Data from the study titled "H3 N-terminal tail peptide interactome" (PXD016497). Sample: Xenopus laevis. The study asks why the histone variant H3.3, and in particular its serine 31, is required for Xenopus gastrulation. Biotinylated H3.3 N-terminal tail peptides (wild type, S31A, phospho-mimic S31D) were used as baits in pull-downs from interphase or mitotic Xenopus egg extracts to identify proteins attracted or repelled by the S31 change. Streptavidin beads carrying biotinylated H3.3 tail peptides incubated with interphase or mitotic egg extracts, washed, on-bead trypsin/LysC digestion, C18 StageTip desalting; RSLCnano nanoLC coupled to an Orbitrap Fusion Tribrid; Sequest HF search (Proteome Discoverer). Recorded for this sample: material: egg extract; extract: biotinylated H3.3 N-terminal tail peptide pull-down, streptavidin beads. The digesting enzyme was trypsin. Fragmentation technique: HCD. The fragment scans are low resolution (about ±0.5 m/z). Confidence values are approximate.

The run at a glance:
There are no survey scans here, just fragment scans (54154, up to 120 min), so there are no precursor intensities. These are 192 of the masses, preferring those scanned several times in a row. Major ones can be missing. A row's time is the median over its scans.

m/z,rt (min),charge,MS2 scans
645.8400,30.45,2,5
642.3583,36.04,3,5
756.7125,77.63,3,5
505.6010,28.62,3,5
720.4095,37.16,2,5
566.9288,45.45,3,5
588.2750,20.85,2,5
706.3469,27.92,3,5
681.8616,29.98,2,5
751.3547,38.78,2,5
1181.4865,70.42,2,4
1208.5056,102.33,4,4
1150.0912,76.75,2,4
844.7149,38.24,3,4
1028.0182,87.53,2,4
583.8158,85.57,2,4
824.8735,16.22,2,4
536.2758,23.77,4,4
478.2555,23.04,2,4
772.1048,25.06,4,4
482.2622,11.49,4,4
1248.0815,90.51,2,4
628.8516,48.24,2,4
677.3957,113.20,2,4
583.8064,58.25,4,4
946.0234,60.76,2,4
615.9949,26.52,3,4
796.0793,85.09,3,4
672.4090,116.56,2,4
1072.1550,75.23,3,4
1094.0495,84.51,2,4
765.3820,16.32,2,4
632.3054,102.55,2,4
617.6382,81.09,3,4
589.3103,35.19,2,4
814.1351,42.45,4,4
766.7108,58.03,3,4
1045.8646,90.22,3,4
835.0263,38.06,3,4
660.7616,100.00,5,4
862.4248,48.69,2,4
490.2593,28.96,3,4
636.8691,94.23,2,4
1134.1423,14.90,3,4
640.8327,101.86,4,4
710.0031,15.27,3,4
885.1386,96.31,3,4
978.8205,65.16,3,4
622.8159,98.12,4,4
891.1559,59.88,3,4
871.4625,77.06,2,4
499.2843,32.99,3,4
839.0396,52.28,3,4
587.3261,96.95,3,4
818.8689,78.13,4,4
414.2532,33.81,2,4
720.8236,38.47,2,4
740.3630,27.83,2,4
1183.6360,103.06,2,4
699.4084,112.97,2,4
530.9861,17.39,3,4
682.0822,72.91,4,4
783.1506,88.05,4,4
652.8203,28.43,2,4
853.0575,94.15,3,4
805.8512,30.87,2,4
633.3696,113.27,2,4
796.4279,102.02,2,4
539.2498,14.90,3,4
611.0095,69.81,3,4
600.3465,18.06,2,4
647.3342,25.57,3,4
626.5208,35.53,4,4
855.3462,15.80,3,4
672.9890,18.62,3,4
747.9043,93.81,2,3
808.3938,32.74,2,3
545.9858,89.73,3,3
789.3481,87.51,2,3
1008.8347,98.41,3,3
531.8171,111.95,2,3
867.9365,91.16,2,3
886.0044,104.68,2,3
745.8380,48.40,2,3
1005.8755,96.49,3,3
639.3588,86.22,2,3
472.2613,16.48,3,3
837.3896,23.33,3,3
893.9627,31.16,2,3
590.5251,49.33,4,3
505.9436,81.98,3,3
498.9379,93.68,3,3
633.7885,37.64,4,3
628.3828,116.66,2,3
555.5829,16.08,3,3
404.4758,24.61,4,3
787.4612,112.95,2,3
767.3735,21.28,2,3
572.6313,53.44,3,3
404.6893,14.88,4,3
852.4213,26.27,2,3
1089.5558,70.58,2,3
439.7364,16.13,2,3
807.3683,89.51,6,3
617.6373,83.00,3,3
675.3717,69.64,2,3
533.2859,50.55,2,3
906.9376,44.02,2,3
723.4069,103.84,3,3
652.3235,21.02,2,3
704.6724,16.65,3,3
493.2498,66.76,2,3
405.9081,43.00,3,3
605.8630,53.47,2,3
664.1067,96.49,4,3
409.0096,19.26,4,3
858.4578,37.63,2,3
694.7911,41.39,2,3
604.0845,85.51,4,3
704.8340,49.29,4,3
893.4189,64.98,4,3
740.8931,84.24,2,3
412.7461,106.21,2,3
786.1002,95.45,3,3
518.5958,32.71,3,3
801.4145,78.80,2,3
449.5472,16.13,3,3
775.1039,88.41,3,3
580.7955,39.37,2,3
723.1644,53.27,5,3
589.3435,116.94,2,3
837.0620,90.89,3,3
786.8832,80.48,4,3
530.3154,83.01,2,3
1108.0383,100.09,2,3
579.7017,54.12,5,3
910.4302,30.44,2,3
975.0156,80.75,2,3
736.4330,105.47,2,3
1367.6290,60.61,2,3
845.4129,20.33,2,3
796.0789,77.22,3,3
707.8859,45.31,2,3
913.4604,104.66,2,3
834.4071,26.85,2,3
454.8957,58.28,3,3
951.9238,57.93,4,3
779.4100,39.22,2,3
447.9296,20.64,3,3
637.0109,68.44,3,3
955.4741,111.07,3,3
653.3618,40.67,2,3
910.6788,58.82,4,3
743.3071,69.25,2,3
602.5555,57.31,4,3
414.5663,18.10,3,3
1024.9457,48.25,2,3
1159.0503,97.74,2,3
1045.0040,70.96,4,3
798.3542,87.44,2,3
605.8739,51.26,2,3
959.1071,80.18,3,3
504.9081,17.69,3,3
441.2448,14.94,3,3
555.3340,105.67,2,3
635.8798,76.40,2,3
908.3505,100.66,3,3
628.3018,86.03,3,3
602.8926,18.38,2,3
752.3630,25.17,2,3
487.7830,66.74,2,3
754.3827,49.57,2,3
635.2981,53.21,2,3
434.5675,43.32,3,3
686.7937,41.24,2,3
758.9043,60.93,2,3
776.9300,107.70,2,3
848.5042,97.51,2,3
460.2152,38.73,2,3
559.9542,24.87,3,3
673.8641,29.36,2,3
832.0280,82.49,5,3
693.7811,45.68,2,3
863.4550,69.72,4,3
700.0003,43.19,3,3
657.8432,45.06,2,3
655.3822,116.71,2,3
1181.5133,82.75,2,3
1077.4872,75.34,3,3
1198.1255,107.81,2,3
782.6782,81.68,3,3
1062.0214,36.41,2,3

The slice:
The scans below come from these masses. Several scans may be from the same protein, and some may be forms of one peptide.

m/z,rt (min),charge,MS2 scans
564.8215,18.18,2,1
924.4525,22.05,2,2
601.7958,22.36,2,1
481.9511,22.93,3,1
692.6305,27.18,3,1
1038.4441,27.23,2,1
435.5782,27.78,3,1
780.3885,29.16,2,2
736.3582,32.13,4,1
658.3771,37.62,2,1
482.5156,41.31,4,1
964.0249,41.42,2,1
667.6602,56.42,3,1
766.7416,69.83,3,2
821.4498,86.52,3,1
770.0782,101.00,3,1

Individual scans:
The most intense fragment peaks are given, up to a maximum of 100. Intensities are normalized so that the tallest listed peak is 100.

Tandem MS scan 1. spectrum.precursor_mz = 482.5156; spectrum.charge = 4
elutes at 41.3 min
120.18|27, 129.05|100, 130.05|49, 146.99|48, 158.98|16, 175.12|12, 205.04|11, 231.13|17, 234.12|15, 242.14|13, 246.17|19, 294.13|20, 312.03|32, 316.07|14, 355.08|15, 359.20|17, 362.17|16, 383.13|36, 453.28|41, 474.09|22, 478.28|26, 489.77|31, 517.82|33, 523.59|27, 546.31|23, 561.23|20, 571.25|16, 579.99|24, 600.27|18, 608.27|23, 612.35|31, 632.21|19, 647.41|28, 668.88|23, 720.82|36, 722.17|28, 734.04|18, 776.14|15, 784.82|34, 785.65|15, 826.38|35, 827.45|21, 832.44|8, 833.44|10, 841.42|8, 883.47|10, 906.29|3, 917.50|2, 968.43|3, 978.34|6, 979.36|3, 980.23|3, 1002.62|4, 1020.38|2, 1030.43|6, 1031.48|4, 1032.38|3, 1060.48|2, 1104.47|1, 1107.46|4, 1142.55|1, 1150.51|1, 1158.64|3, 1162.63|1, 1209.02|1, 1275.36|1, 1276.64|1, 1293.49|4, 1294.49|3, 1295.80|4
Top candidate: KFGEEIGRLQHASDLVK - very high
From: Programmed cell death 6-interacting protein (pdcd6ip, Q9W6C5)
Identified fragments: {"imm(F)": 120.18, "y(1)-H2O": 129.05, "y(1)": 146.99, "y(2)": 246.17, "b(3)-NH3": 316.07, "y(3)": 359.20, "y(4)": 474.09, "prec-H2O++++": 478.28, "b(14)+++": 523.59, "y(5)": 561.23, "b(10)-NH3++ or b(10)-H2O++": 571.25, "b(10)++": 579.99, "y(16)+++": 600.27, "y(11)++": 612.35, "y(6)": 632.21, "y(12)++": 668.88, "b(14)++": 784.82, "y(15)++": 826.38, "b(15)-H2O++": 832.44, "b(15)++": 841.42, "b(8)": 917.50, "b(9)": 1030.43, "b(9) isotope": 1031.48, "b(10)": 1158.64, "b(11)": 1295.80}

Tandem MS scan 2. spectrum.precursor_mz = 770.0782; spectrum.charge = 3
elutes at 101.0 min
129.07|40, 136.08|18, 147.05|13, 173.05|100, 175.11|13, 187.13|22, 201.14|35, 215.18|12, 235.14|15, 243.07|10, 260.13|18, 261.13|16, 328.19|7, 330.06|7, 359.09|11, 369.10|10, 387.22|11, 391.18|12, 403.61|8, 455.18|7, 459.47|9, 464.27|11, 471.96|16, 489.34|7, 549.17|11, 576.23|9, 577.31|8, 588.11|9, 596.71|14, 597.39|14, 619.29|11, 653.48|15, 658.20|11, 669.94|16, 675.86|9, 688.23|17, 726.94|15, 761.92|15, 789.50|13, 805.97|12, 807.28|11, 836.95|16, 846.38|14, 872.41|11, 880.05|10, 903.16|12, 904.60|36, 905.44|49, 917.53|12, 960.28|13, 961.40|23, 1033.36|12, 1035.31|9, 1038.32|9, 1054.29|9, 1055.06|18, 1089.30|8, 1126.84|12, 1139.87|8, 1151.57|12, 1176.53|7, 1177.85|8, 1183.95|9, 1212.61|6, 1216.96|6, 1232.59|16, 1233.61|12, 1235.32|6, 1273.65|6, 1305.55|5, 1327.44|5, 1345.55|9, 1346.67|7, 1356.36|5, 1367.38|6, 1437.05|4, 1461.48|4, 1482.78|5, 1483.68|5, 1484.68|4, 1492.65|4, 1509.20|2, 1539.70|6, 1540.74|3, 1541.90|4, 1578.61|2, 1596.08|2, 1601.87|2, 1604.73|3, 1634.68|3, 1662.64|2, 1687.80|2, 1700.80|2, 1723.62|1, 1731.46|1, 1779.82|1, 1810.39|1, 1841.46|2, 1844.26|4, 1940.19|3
Top candidate: SIEGLPTAGHLGSLDQDLLMLK - very high
From: Oxysterol-binding protein (osbpl11.L, Q2KHS3)
Identified fragments: {"y(1)-H2O": 129.07, "y(1)": 147.05, "a(2)": 173.05, "b(2)": 201.14, "y(2)-NH3": 243.07, "y(2)": 260.13, "b(3)": 330.06, "a(4)": 359.09, "b(4)-H2O": 369.10, "b(4)": 387.22, "y(3)": 391.18, "b(6)": 597.39, "y(15)++": 805.97, "b(17)++": 846.38, "b(18)++": 903.16, "y(17)++": 905.44, "y(18)++": 961.40, "y(20)++": 1055.06, "y(11)": 1232.59, "y(11) isotope": 1233.61, "y(12)": 1345.55, "y(12) isotope": 1346.67, "y(13)": 1482.78, "y(13) isotope": 1483.68, "y(14)": 1539.70, "y(14) isotope": 1540.74}

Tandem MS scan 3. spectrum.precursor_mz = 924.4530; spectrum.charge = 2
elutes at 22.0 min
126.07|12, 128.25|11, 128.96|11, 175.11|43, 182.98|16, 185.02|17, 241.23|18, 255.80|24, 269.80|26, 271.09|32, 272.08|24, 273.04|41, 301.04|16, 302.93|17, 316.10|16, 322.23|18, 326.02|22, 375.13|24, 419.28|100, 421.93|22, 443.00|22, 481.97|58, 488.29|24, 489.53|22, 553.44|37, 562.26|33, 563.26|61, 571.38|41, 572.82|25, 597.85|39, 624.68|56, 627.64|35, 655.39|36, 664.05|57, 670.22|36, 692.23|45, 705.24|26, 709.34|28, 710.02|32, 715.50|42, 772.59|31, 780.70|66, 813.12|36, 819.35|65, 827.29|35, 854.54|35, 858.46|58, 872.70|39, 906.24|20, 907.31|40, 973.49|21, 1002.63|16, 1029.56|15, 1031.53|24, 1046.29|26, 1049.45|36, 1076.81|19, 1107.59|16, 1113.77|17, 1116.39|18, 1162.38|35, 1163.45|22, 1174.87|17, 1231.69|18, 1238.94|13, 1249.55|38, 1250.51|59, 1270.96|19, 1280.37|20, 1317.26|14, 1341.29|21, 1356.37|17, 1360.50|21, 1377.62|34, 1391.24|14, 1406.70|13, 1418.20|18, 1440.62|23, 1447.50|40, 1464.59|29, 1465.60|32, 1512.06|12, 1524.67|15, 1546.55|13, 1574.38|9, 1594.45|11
Top candidate: LAAQSQSNTQQQGSFPR - very high
From: Zinc finger MYM-type protein 4 isoform X1 (zmym4.S, A0A8J0UCI3)
Identified fragments: {"y(1)": 175.11, "b(2)": 185.02, "y(3)": 419.28, "y(4)-H2O": 488.29, "y(5)": 563.26, "y(7)": 819.35, "b(10)": 1029.56, "y(10)": 1162.38, "y(10) isotope": 1163.45, "y(11)": 1249.55, "y(12)": 1377.62, "y(13)": 1464.59, "y(13) isotope": 1465.60}

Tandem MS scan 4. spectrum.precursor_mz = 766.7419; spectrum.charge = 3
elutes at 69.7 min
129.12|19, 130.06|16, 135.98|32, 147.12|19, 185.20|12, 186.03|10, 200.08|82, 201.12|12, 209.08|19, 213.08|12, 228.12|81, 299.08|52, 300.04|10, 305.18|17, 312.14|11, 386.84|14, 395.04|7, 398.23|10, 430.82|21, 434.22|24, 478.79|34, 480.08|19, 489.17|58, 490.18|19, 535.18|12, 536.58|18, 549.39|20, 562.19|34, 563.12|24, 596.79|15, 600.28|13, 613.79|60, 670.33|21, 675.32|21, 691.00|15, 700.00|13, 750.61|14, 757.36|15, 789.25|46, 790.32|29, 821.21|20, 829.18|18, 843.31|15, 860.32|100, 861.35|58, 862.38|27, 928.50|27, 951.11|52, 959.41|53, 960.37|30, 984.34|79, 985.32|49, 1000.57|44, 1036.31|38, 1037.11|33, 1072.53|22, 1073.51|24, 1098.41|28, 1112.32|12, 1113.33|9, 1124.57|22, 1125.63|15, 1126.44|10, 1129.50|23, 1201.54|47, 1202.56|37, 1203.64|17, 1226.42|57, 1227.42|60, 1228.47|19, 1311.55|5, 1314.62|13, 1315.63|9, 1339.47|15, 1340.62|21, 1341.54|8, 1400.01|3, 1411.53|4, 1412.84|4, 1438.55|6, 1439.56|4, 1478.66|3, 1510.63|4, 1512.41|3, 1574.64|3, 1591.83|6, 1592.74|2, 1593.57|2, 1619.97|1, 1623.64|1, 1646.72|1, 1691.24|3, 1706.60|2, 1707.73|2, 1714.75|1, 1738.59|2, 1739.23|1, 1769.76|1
Top candidate: NLAVGHDNYIELVANLKEGTK - very high
From: Programmed cell death 6-interacting protein (pdcd6ip, Q9W6C5)
Identified fragments: {"imm(Y)": 135.98, "y(1)": 147.12, "a(2)": 200.08, "b(2) or b(5)++": 228.12, "b(3)": 299.08, "y(3)": 305.18, "b(4)": 398.23, "y(8)++": 430.82, "y(4)": 434.22, "y(10)++": 536.58, "b(10)++": 549.39, "y(5)": 562.19, "b(11)++": 613.79, "b(12)++": 670.33, "y(6)": 675.32, "y(19)+++": 691.00, "y(7)": 789.25, "y(7) isotope": 790.32, "b(8)": 821.21, "y(8)-NH3": 843.31, "y(8)": 860.32, "y(8) isotope": 861.35, "y(17)++": 951.11, "y(9)": 959.41, "y(9) isotope": 960.37, "b(9)": 984.34, "b(9) isotope": 985.32, "y(18)++": 1000.57, "y(19)++": 1036.31, "y(10)": 1072.53, "y(11)": 1201.54, "y(11) isotope": 1202.56, "b(11)": 1226.42, "a(12)": 1311.55, "y(12)": 1314.62, "y(12) isotope": 1315.63, "b(12)": 1339.47, "b(13)": 1438.55, "b(13) isotope": 1439.56, "y(14)-NH3": 1574.64, "y(14)": 1591.83, "y(14) isotope": 1592.74, "b(15)": 1623.64}

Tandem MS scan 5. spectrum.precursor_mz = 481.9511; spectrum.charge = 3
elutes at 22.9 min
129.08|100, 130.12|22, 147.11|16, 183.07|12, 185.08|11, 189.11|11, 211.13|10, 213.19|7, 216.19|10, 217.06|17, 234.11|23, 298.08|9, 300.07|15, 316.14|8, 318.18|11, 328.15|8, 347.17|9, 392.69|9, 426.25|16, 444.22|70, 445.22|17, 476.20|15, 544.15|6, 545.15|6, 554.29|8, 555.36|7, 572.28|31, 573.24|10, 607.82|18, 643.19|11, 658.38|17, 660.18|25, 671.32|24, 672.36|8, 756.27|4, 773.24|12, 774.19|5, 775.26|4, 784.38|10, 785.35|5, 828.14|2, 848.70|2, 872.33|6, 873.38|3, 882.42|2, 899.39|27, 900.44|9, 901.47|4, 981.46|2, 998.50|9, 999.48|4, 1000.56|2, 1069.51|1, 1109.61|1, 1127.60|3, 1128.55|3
Top candidate: KTSEVDLVKPLSK - very high
From: Programmed cell death 6-interacting protein (pdcd6ip, Q9W6C5)
Identified fragments: {"y(1)-H2O": 129.08, "y(1)": 147.11, "y(2)-NH3": 217.06, "y(2)": 234.11, "b(3)-NH3": 300.07, "y(3)": 347.17, "y(7)++": 392.69, "y(4)-H2O": 426.25, "y(4)": 444.22, "y(4) isotope": 445.22, "prec-H2O+++": 476.20, "y(5)-H2O": 554.29, "y(5)": 572.28, "y(5) isotope": 573.24, "y(11)++": 607.82, "b(6)-NH3": 643.19, "y(12)++": 658.38, "b(6)": 660.18, "y(6)": 671.32, "y(6) isotope": 672.36, "b(7)-NH3": 756.27, "b(7)": 773.24, "b(7) isotope": 774.19, "y(7)": 784.38, "y(7) isotope": 785.35, "b(8)": 872.33, "b(8) isotope": 873.38, "y(8)-NH3": 882.42, "y(8)": 899.39, "y(8) isotope": 900.44, "y(9)": 998.50, "y(9) isotope": 999.48, "y(10)": 1127.60}

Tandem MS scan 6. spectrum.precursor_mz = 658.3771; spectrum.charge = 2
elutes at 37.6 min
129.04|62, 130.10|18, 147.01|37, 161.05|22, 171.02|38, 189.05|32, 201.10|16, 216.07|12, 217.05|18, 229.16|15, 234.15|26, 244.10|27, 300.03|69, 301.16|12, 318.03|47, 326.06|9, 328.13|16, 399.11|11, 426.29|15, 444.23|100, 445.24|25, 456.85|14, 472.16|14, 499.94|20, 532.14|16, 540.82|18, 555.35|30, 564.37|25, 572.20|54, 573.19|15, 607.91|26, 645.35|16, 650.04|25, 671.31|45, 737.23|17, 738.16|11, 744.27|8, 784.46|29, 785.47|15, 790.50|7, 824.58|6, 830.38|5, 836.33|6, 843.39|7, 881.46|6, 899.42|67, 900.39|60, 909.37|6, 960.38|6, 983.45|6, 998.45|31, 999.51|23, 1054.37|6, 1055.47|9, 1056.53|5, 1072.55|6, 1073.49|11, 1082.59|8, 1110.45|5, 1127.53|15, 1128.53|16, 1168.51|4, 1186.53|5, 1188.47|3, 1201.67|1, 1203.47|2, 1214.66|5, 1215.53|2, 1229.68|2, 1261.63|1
Compared with scan 5, the neutral mass is about 128.09 Da lighter. Shared peaks include scan 5's y(4), y(5), y(6), y(7), y(8), y(9), y(10) and y(11)++. Shifted by that mass: scan 5's b(6) to 532.14 (b(5) here), b(7) to 645.35 (b(6) here), b(8) to 744.27 (b(7) here).
Top candidate: TSEVDLVKPLSK - very high
From: Programmed cell death 6-interacting protein (pdcd6ip, Q9W6C5)
Identified fragments: {"y(1)-H2O": 129.04, "y(1)": 147.01, "a(2)": 161.05, "b(2)-H2O": 171.02, "b(2)": 189.05, "y(2)-H2O": 216.07, "y(2)-NH3": 217.05, "y(2)": 234.15, "b(3)-H2O": 300.03, "b(3)": 318.03, "b(4)-H2O": 399.11, "y(4)": 444.23, "y(4) isotope": 445.24, "y(9)++": 499.94, "b(5)": 532.14, "y(5)-NH3 or y(10)-H2O++": 555.35, "y(10)++": 564.37, "y(5)": 572.20, "y(5) isotope": 573.19, "y(11)++": 607.91, "b(6)": 645.35, "y(6)": 671.31, "b(7)": 744.27, "y(7)": 784.46, "y(7) isotope": 785.47, "y(8)-H2O": 881.46, "y(8)": 899.42, "y(9)": 998.45, "y(9) isotope": 999.51, "b(10)": 1082.59, "y(10)-NH3": 1110.45, "y(10)": 1127.53, "y(11)": 1214.66, "y(11) isotope": 1215.53}

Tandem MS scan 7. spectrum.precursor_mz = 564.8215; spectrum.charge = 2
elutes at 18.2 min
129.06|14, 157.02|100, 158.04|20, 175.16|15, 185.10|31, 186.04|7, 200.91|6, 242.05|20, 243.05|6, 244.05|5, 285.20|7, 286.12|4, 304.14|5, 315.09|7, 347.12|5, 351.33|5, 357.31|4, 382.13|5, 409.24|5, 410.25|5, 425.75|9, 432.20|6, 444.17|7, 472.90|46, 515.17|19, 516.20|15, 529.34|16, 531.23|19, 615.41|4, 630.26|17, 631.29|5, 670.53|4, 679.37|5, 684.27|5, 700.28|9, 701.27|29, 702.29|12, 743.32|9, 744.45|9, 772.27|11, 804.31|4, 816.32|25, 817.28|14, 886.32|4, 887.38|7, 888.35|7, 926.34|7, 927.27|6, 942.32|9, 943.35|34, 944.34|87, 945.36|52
Top candidate: AIGADAVVKER - very high
From: Programmed cell death 6-interacting protein (pdcd6ip, Q9W6C5)
Identified fragments: {"a(2) or y(1)-H2O": 157.02, "y(1)": 175.16, "b(2)": 185.10, "b(3)": 242.05, "a(4)": 285.20, "y(2)": 304.14, "y(6)++": 351.33, "y(3)": 432.20, "y(8)++": 444.17, "y(9)++": 472.90, "y(10)++": 529.34, "y(4)": 531.23, "y(5)": 630.26, "y(5) isotope": 631.29, "b(8)-H2O": 679.37, "y(6)-NH3": 684.27, "y(6)": 701.27, "y(6) isotope": 702.29, "y(7)": 816.32, "y(7) isotope": 817.28, "y(8)": 887.38, "y(9)": 944.34, "y(9) isotope": 945.36}

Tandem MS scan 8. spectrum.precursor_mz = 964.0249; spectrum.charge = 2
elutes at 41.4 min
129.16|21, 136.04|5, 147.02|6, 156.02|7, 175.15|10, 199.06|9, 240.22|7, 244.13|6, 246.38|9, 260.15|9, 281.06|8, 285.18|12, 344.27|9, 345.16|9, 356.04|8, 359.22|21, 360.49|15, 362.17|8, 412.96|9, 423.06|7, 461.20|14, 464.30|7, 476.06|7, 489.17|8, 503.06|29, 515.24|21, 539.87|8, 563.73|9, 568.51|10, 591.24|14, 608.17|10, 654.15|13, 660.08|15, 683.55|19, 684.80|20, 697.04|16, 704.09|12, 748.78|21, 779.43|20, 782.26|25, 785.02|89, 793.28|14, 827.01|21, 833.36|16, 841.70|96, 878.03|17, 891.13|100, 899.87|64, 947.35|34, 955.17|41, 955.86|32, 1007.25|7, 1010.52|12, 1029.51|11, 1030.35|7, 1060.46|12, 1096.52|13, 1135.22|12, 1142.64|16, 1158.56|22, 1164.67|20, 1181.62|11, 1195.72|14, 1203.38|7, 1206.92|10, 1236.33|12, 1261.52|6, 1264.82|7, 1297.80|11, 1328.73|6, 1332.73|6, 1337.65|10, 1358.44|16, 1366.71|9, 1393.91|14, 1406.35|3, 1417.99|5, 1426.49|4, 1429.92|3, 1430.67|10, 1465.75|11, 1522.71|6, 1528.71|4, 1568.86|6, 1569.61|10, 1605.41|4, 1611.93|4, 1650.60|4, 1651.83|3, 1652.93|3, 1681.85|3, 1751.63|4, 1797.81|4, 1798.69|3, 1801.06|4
Same neutral mass as scan 1, at another charge and at about the same time. The peaks in common include that scan's b(10), b(14)++, b(15)++, y(1), y(2) and y(3).
Top candidate: KFGEEIGRLQHASDLVK - very high
From: Programmed cell death 6-interacting protein (pdcd6ip, Q9W6C5)
Identified fragments: {"y(1)-H2O": 129.16, "y(1)": 147.02, "y(2)": 246.38, "y(3)": 359.22, "b(5)": 591.24, "y(12)-H2O++": 660.08, "b(14)++": 785.02, "b(15)++": 841.70, "b(16)++ or y(16)-H2O++": 891.13, "y(16)++": 899.87, "prec-H2O++": 955.17, "prec-NH3++": 955.86, "y(9)": 1010.52, "b(10)": 1158.56, "b(12)": 1366.71, "y(13)": 1465.75, "b(14)": 1568.86, "b(15)": 1681.85}

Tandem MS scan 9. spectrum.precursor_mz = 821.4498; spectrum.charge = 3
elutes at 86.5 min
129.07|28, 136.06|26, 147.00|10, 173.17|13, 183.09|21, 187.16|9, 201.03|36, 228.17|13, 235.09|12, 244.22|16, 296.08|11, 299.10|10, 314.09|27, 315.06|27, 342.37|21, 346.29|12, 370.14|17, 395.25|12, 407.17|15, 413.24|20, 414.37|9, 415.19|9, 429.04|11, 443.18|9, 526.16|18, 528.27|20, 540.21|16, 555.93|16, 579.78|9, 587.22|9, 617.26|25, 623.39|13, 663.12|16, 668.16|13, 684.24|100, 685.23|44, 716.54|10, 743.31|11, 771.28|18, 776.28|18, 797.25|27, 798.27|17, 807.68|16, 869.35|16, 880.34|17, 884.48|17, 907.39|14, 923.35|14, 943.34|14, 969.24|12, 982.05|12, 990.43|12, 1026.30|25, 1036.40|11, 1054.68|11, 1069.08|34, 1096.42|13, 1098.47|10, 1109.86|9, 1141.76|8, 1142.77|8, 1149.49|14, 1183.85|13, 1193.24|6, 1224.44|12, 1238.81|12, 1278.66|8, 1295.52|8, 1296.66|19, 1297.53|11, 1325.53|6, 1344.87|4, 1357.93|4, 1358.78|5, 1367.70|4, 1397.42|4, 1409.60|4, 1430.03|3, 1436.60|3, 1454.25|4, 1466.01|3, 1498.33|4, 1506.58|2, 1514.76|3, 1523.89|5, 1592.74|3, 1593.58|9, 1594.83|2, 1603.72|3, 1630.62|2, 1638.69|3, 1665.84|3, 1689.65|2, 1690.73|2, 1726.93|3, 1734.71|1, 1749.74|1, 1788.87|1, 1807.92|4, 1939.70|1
Top candidate: EAIVILCKPEAELNAAIPSANPAK - very high
From: Programmed cell death 6-interacting protein (pdcd6ip, Q9W6C5)
Identified fragments: {"y(1)-H2O": 129.07, "y(1)": 147.00, "b(2)-H2O": 183.09, "b(2)": 201.03, "b(3)-H2O": 296.08, "b(3)": 314.09, "b(4)-H2O": 395.25, "b(4)": 413.24, "y(4)": 429.04, "b(5)": 526.16, "y(6)": 587.22, "y(7)": 684.24, "y(7) isotope": 685.23, "y(8) or y(16)++": 797.25, "y(19)++": 969.24, "b(19)++": 982.05, "y(11)-NH3": 1036.40, "b(10)": 1096.42, "b(12)-H2O or y(13)-NH3": 1278.66, "y(13)": 1295.52, "b(12)": 1296.66, "b(12) isotope": 1297.53, "b(13)": 1409.60, "b(14)-NH3": 1506.58, "b(14)": 1523.89, "y(16)": 1592.74, "b(15)": 1594.83, "b(16)": 1665.84}

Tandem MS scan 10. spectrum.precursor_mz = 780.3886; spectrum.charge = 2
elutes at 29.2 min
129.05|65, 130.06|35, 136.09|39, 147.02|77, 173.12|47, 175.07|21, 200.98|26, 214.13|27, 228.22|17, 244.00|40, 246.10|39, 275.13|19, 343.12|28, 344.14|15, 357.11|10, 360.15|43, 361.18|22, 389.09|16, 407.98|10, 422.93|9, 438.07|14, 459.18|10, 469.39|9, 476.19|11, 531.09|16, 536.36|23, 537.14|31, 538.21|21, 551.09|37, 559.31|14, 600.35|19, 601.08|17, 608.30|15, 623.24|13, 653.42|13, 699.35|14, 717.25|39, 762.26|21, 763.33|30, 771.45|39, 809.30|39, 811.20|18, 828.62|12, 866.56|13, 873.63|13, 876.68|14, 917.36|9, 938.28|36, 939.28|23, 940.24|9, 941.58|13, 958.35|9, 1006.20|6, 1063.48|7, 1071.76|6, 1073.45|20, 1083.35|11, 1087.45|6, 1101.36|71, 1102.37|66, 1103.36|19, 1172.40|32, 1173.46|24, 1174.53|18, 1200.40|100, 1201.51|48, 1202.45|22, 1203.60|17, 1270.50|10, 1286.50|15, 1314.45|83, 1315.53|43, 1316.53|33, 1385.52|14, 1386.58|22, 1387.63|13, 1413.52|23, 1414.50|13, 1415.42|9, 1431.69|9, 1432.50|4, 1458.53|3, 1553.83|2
Top candidate: TVSSRYDEYVNVK - very high
From: Programmed cell death 6-interacting protein (pdcd6ip, Q9W6C5)
Identified fragments: {"y(1)-H2O": 129.05, "imm(Y)": 136.09, "y(1)": 147.02, "a(2)": 173.12, "b(2)": 200.98, "y(2)": 246.10, "y(3)-NH3": 343.12, "b(4)-H2O": 357.11, "y(3)": 360.15, "y(4)": 459.18, "b(5)": 531.09, "b(9)++": 551.09, "prec-H2O++": 771.45, "b(7)": 809.30, "b(8)": 938.28, "b(8) isotope": 939.28, "b(9)-H2O": 1083.35, "b(9)": 1101.36, "b(10)": 1200.40, "b(10) isotope": 1201.51, "a(11)": 1286.50, "b(11)": 1314.45, "b(11) isotope": 1315.53, "b(12)": 1413.52, "b(12) isotope": 1414.50, "y(12)": 1458.53}

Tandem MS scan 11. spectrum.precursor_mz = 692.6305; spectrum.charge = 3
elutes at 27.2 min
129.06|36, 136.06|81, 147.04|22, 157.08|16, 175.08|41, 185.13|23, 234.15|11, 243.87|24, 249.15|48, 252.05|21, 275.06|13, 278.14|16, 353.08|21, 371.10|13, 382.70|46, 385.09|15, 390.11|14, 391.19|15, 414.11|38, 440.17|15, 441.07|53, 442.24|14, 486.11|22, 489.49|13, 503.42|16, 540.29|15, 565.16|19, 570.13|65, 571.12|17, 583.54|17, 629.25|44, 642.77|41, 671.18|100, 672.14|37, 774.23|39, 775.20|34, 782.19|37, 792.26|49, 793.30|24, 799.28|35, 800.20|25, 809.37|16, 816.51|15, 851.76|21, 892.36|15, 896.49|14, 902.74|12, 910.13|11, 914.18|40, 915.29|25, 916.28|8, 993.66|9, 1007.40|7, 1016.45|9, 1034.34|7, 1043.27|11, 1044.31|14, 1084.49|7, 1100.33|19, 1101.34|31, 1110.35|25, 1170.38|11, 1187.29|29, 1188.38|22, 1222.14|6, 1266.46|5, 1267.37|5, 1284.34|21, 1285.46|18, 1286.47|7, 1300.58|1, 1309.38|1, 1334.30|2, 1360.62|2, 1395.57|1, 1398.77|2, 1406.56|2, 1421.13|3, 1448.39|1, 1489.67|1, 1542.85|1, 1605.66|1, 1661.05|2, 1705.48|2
Top candidate: YIHNTYPSGEDQTEYCR - very high
From: Programmed cell death 6-interacting protein (pdcd6ip, Q9W6C5)
Identified fragments: {"imm(Y)": 136.06, "y(1)-H2O": 157.08, "y(1)": 175.08, "a(2)": 249.15, "y(2)": 278.14, "b(3)": 414.11, "y(3)": 441.07, "y(3) isotope": 442.24, "y(4)": 570.13, "y(4) isotope": 571.12, "b(5)": 629.25, "y(11)++": 642.77, "y(5)": 671.18, "y(5) isotope": 672.14, "b(6)-H2O": 774.23, "y(6)-NH3": 782.19, "b(6)": 792.26, "b(6) isotope": 793.30, "y(6)": 799.28, "b(14)-H2O++": 809.37, "y(7)": 914.18, "y(7) isotope": 915.29, "y(8)": 1043.27, "y(9)": 1100.33, "y(10)-NH3": 1170.38, "y(10)": 1187.29, "y(10) isotope": 1188.38, "y(11)-H2O": 1266.46, "y(11)": 1284.34, "y(11) isotope": 1285.46}

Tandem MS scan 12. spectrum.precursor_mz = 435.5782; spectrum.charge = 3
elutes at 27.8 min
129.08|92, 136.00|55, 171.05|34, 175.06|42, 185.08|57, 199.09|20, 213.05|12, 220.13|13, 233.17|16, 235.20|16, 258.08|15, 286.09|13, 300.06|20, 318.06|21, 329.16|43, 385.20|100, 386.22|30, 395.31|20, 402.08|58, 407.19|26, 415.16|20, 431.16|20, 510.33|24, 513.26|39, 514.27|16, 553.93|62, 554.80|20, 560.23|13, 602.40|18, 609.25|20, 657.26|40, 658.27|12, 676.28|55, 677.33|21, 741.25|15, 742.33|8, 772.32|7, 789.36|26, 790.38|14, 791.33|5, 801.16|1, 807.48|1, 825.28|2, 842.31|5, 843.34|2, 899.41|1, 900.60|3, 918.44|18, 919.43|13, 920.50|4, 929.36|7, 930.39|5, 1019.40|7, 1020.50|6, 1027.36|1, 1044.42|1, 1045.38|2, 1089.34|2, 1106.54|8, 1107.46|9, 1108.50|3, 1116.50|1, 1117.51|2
Top candidate: TPSTELYKPLR - very high
From: Programmed cell death 6-interacting protein (pdcd6ip, Q9W6C5)
Identified fragments: {"imm(Y)": 136.00, "a(2)": 171.05, "y(1)": 175.06, "b(2)": 199.09, "a(3)": 258.08, "b(3)": 286.09, "y(3)": 385.20, "y(3) isotope": 386.22, "y(6)++": 395.31, "y(10)+++": 402.08, "y(8)++": 510.33, "y(4)": 513.26, "y(4) isotope": 514.27, "y(9)++": 553.93, "y(10)++": 602.40, "y(5)": 676.28, "y(5) isotope": 677.33, "y(6)-NH3": 772.32, "y(6)": 789.36, "y(6) isotope": 790.38, "y(7)-H2O": 900.60, "y(7)": 918.44, "y(7) isotope": 919.43, "y(8)": 1019.40, "y(9)": 1106.54}

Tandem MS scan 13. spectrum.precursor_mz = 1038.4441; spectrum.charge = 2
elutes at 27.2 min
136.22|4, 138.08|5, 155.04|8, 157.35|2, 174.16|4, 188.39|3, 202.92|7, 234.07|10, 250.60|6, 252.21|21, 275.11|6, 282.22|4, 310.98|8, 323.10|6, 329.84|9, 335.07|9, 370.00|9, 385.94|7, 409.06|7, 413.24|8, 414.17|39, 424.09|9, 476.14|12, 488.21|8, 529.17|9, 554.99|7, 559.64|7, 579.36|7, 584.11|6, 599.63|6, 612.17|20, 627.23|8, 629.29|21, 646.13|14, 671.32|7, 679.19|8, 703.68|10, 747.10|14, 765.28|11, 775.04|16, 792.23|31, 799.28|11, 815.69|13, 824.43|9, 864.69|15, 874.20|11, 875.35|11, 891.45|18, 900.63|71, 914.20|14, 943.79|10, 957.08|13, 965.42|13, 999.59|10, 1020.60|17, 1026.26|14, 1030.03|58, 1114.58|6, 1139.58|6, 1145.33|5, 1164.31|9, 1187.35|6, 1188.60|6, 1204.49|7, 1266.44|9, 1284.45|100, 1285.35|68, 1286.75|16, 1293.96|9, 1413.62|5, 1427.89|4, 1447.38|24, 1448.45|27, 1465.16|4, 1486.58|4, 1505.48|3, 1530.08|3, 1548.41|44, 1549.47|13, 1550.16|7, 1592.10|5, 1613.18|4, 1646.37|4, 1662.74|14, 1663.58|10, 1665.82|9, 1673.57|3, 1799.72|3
The same neutral mass as scan 11, at another charge and at about the same time. The peaks in common include scan 11's b(3), b(5), b(6), y(5), y(6), y(7), y(10) and y(11).
Top candidate: YIHNTYPSGEDQTEYCR - very high
From: Programmed cell death 6-interacting protein (pdcd6ip, Q9W6C5)
Identified fragments: {"a(3)": 385.94, "b(3)": 414.17, "y(3)-NH3": 424.09, "b(5)-NH3": 612.17, "b(5)": 629.29, "y(5)": 671.32, "y(13)++ or b(6)-NH3": 775.04, "b(6)": 792.23, "y(6)": 799.28, "y(15)++": 900.63, "y(7)": 914.20, "y(16)++": 957.08, "y(8)-NH3": 1026.26, "b(10)-NH3": 1145.33, "y(10)": 1187.35, "y(11)-H2O": 1266.44, "y(11)": 1284.45, "y(11) isotope": 1285.35, "y(12)": 1447.38, "y(12) isotope": 1448.45, "y(13)": 1548.41, "y(13) isotope": 1549.47, "y(14)": 1662.74, "y(14) isotope": 1663.58, "y(15)": 1799.72}

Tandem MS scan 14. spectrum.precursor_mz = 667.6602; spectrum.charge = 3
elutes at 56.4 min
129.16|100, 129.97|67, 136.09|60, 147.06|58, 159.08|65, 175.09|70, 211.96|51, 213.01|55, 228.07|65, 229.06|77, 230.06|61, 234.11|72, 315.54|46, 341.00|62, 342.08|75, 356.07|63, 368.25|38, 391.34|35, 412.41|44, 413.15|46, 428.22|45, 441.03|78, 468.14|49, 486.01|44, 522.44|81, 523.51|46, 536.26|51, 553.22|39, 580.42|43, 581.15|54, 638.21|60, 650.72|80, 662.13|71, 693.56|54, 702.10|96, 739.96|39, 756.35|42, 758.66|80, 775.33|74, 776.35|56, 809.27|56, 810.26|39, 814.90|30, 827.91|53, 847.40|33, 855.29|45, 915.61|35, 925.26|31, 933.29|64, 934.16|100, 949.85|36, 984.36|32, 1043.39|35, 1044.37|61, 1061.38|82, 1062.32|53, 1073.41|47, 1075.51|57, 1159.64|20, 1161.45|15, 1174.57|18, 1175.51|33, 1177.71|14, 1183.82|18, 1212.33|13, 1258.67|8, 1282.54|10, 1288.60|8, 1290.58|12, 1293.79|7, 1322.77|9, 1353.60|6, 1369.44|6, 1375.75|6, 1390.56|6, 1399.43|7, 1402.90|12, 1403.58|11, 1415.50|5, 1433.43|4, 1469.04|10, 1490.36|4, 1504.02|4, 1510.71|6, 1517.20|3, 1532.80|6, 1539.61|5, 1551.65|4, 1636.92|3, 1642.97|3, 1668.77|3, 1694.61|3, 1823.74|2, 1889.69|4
Top candidate: QEDLLNNIQSAHQEFSK - very high
From: Programmed cell death 6-interacting protein (pdcd6ip, Q9W6C5)
Identified fragments: {"y(1)": 147.06, "y(2)": 234.11, "b(3)-NH3": 356.07, "b(4)-H2O or y(12)+++": 468.14, "b(4)": 486.01, "y(5)": 638.21, "y(12)++": 702.10, "y(13)++": 758.66, "y(6)": 775.33, "b(7)-H2O": 809.27, "y(14)++": 814.90, "y(8)": 933.29, "y(9)": 1061.38, "y(9) isotope": 1062.32, "y(10)": 1174.57, "y(11)": 1288.60}

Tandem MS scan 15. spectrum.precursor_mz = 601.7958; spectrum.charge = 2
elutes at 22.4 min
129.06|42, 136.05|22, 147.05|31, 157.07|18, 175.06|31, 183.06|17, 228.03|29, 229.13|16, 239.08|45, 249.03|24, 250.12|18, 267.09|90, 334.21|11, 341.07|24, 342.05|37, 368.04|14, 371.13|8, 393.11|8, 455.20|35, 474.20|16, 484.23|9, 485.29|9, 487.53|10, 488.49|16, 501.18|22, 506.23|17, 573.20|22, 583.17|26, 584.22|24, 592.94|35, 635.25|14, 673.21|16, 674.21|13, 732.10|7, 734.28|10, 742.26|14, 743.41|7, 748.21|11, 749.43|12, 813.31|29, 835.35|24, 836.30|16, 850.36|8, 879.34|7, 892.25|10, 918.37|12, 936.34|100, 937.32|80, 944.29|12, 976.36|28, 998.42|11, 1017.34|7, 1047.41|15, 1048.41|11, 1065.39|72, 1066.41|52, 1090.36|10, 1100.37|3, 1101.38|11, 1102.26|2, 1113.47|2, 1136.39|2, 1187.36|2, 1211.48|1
Top candidate: HETSLETVMR - very high
From: Programmed cell death 6-interacting protein (pdcd6ip, Q9W6C5)
Identified fragments: {"y(1)-H2O": 157.07, "y(1)": 175.06, "a(2)": 239.08, "b(2)-H2O": 249.03, "b(2)": 267.09, "b(3)": 368.04, "b(4)": 455.20, "y(4)": 506.23, "prec-H2O++": 592.94, "y(5)": 635.25, "y(6)": 748.21, "y(7)": 835.35, "y(7) isotope": 836.30, "b(8)-H2O": 879.34, "y(8)-H2O": 918.37, "y(8)": 936.34, "y(9)-H2O": 1047.41, "y(9)-H2O isotope": 1048.41, "y(9)": 1065.39, "y(9) isotope": 1066.41}

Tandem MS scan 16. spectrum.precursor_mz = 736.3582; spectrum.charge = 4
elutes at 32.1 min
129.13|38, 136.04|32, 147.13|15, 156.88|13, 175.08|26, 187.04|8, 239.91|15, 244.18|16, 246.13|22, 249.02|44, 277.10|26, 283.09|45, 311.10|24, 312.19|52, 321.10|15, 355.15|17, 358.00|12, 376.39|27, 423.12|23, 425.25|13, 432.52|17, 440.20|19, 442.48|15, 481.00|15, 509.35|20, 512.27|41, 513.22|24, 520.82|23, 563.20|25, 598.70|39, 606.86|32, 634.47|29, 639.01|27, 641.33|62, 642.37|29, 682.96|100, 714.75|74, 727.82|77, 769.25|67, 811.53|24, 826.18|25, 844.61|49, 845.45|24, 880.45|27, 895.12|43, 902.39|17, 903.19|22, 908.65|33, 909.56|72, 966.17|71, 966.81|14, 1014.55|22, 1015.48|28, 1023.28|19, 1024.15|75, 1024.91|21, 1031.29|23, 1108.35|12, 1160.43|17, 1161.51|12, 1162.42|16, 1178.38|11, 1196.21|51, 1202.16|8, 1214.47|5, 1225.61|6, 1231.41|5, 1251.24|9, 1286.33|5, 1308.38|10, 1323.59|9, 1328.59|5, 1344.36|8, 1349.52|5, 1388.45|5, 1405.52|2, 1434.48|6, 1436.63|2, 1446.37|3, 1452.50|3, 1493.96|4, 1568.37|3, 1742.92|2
Top candidate: LIREEYGRLHGFSEENDQQESLHR - very high
From: Translation initiation factor eIF2B subunit beta (eif2b2.L, A0A1L8F992)
Identified fragments: {"imm(Y)": 136.04, "y(1)": 175.08, "y(2)": 312.19, "b(5)++ or y(5)++": 321.10, "y(3)": 425.25, "b(8)++": 509.35, "y(4) or b(4)": 512.27, "b(10)++": 634.47, "y(5) or b(5)": 641.33, "b(17)+++": 682.96, "y(6)": 769.25, "b(14)++": 844.61, "y(7)-NH3": 880.45, "b(15)++": 908.65, "b(16)++": 966.17, "b(17)-H2O++": 1014.55, "b(17)++": 1023.28, "y(22)-H2O++": 1349.52}

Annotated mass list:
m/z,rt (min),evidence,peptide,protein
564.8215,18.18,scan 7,AIGADAVVKER,pdcd6ip
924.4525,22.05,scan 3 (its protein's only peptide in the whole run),LAAQSQSNTQQQGSFPR,zmym4.S (rests on one peptide)
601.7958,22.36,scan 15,HETSLETVMR,pdcd6ip
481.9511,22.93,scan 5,KTSEVDLVKPLSK,pdcd6ip
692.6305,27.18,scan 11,YIHNTYPSGEDQTEYCR,pdcd6ip
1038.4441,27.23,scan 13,YIHNTYPSGEDQTEYCR,pdcd6ip
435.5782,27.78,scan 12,TPSTELYKPLR,pdcd6ip
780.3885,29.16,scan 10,TVSSRYDEYVNVK,pdcd6ip
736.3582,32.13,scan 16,LIREEYGRLHGFSEENDQQESLHR,eif2b2.L
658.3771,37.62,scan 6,TSEVDLVKPLSK,pdcd6ip
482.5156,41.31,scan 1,KFGEEIGRLQHASDLVK,pdcd6ip
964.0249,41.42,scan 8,KFGEEIGRLQHASDLVK,pdcd6ip
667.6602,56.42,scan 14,QEDLLNNIQSAHQEFSK,pdcd6ip
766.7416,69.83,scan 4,NLAVGHDNYIELVANLKEGTK,pdcd6ip
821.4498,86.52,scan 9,EAIVILCKPEAELNAAIPSANPAK,pdcd6ip
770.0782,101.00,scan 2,SIEGLPTAGHLGSLDQDLLMLK,osbpl11.L

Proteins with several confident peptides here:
- Scans 1, 4, 5, 6, 7, 8, 9, 10, 11, 12, 13, 14 and 15: 11 peptides of Programmed cell death 6-interacting protein (pdcd6ip, Q9W6C5). These scans cover residues 11-40, 60-69, 268-297, 478-488, 501-511, 517-540, 621-637 and 654-674 of its 867 residues.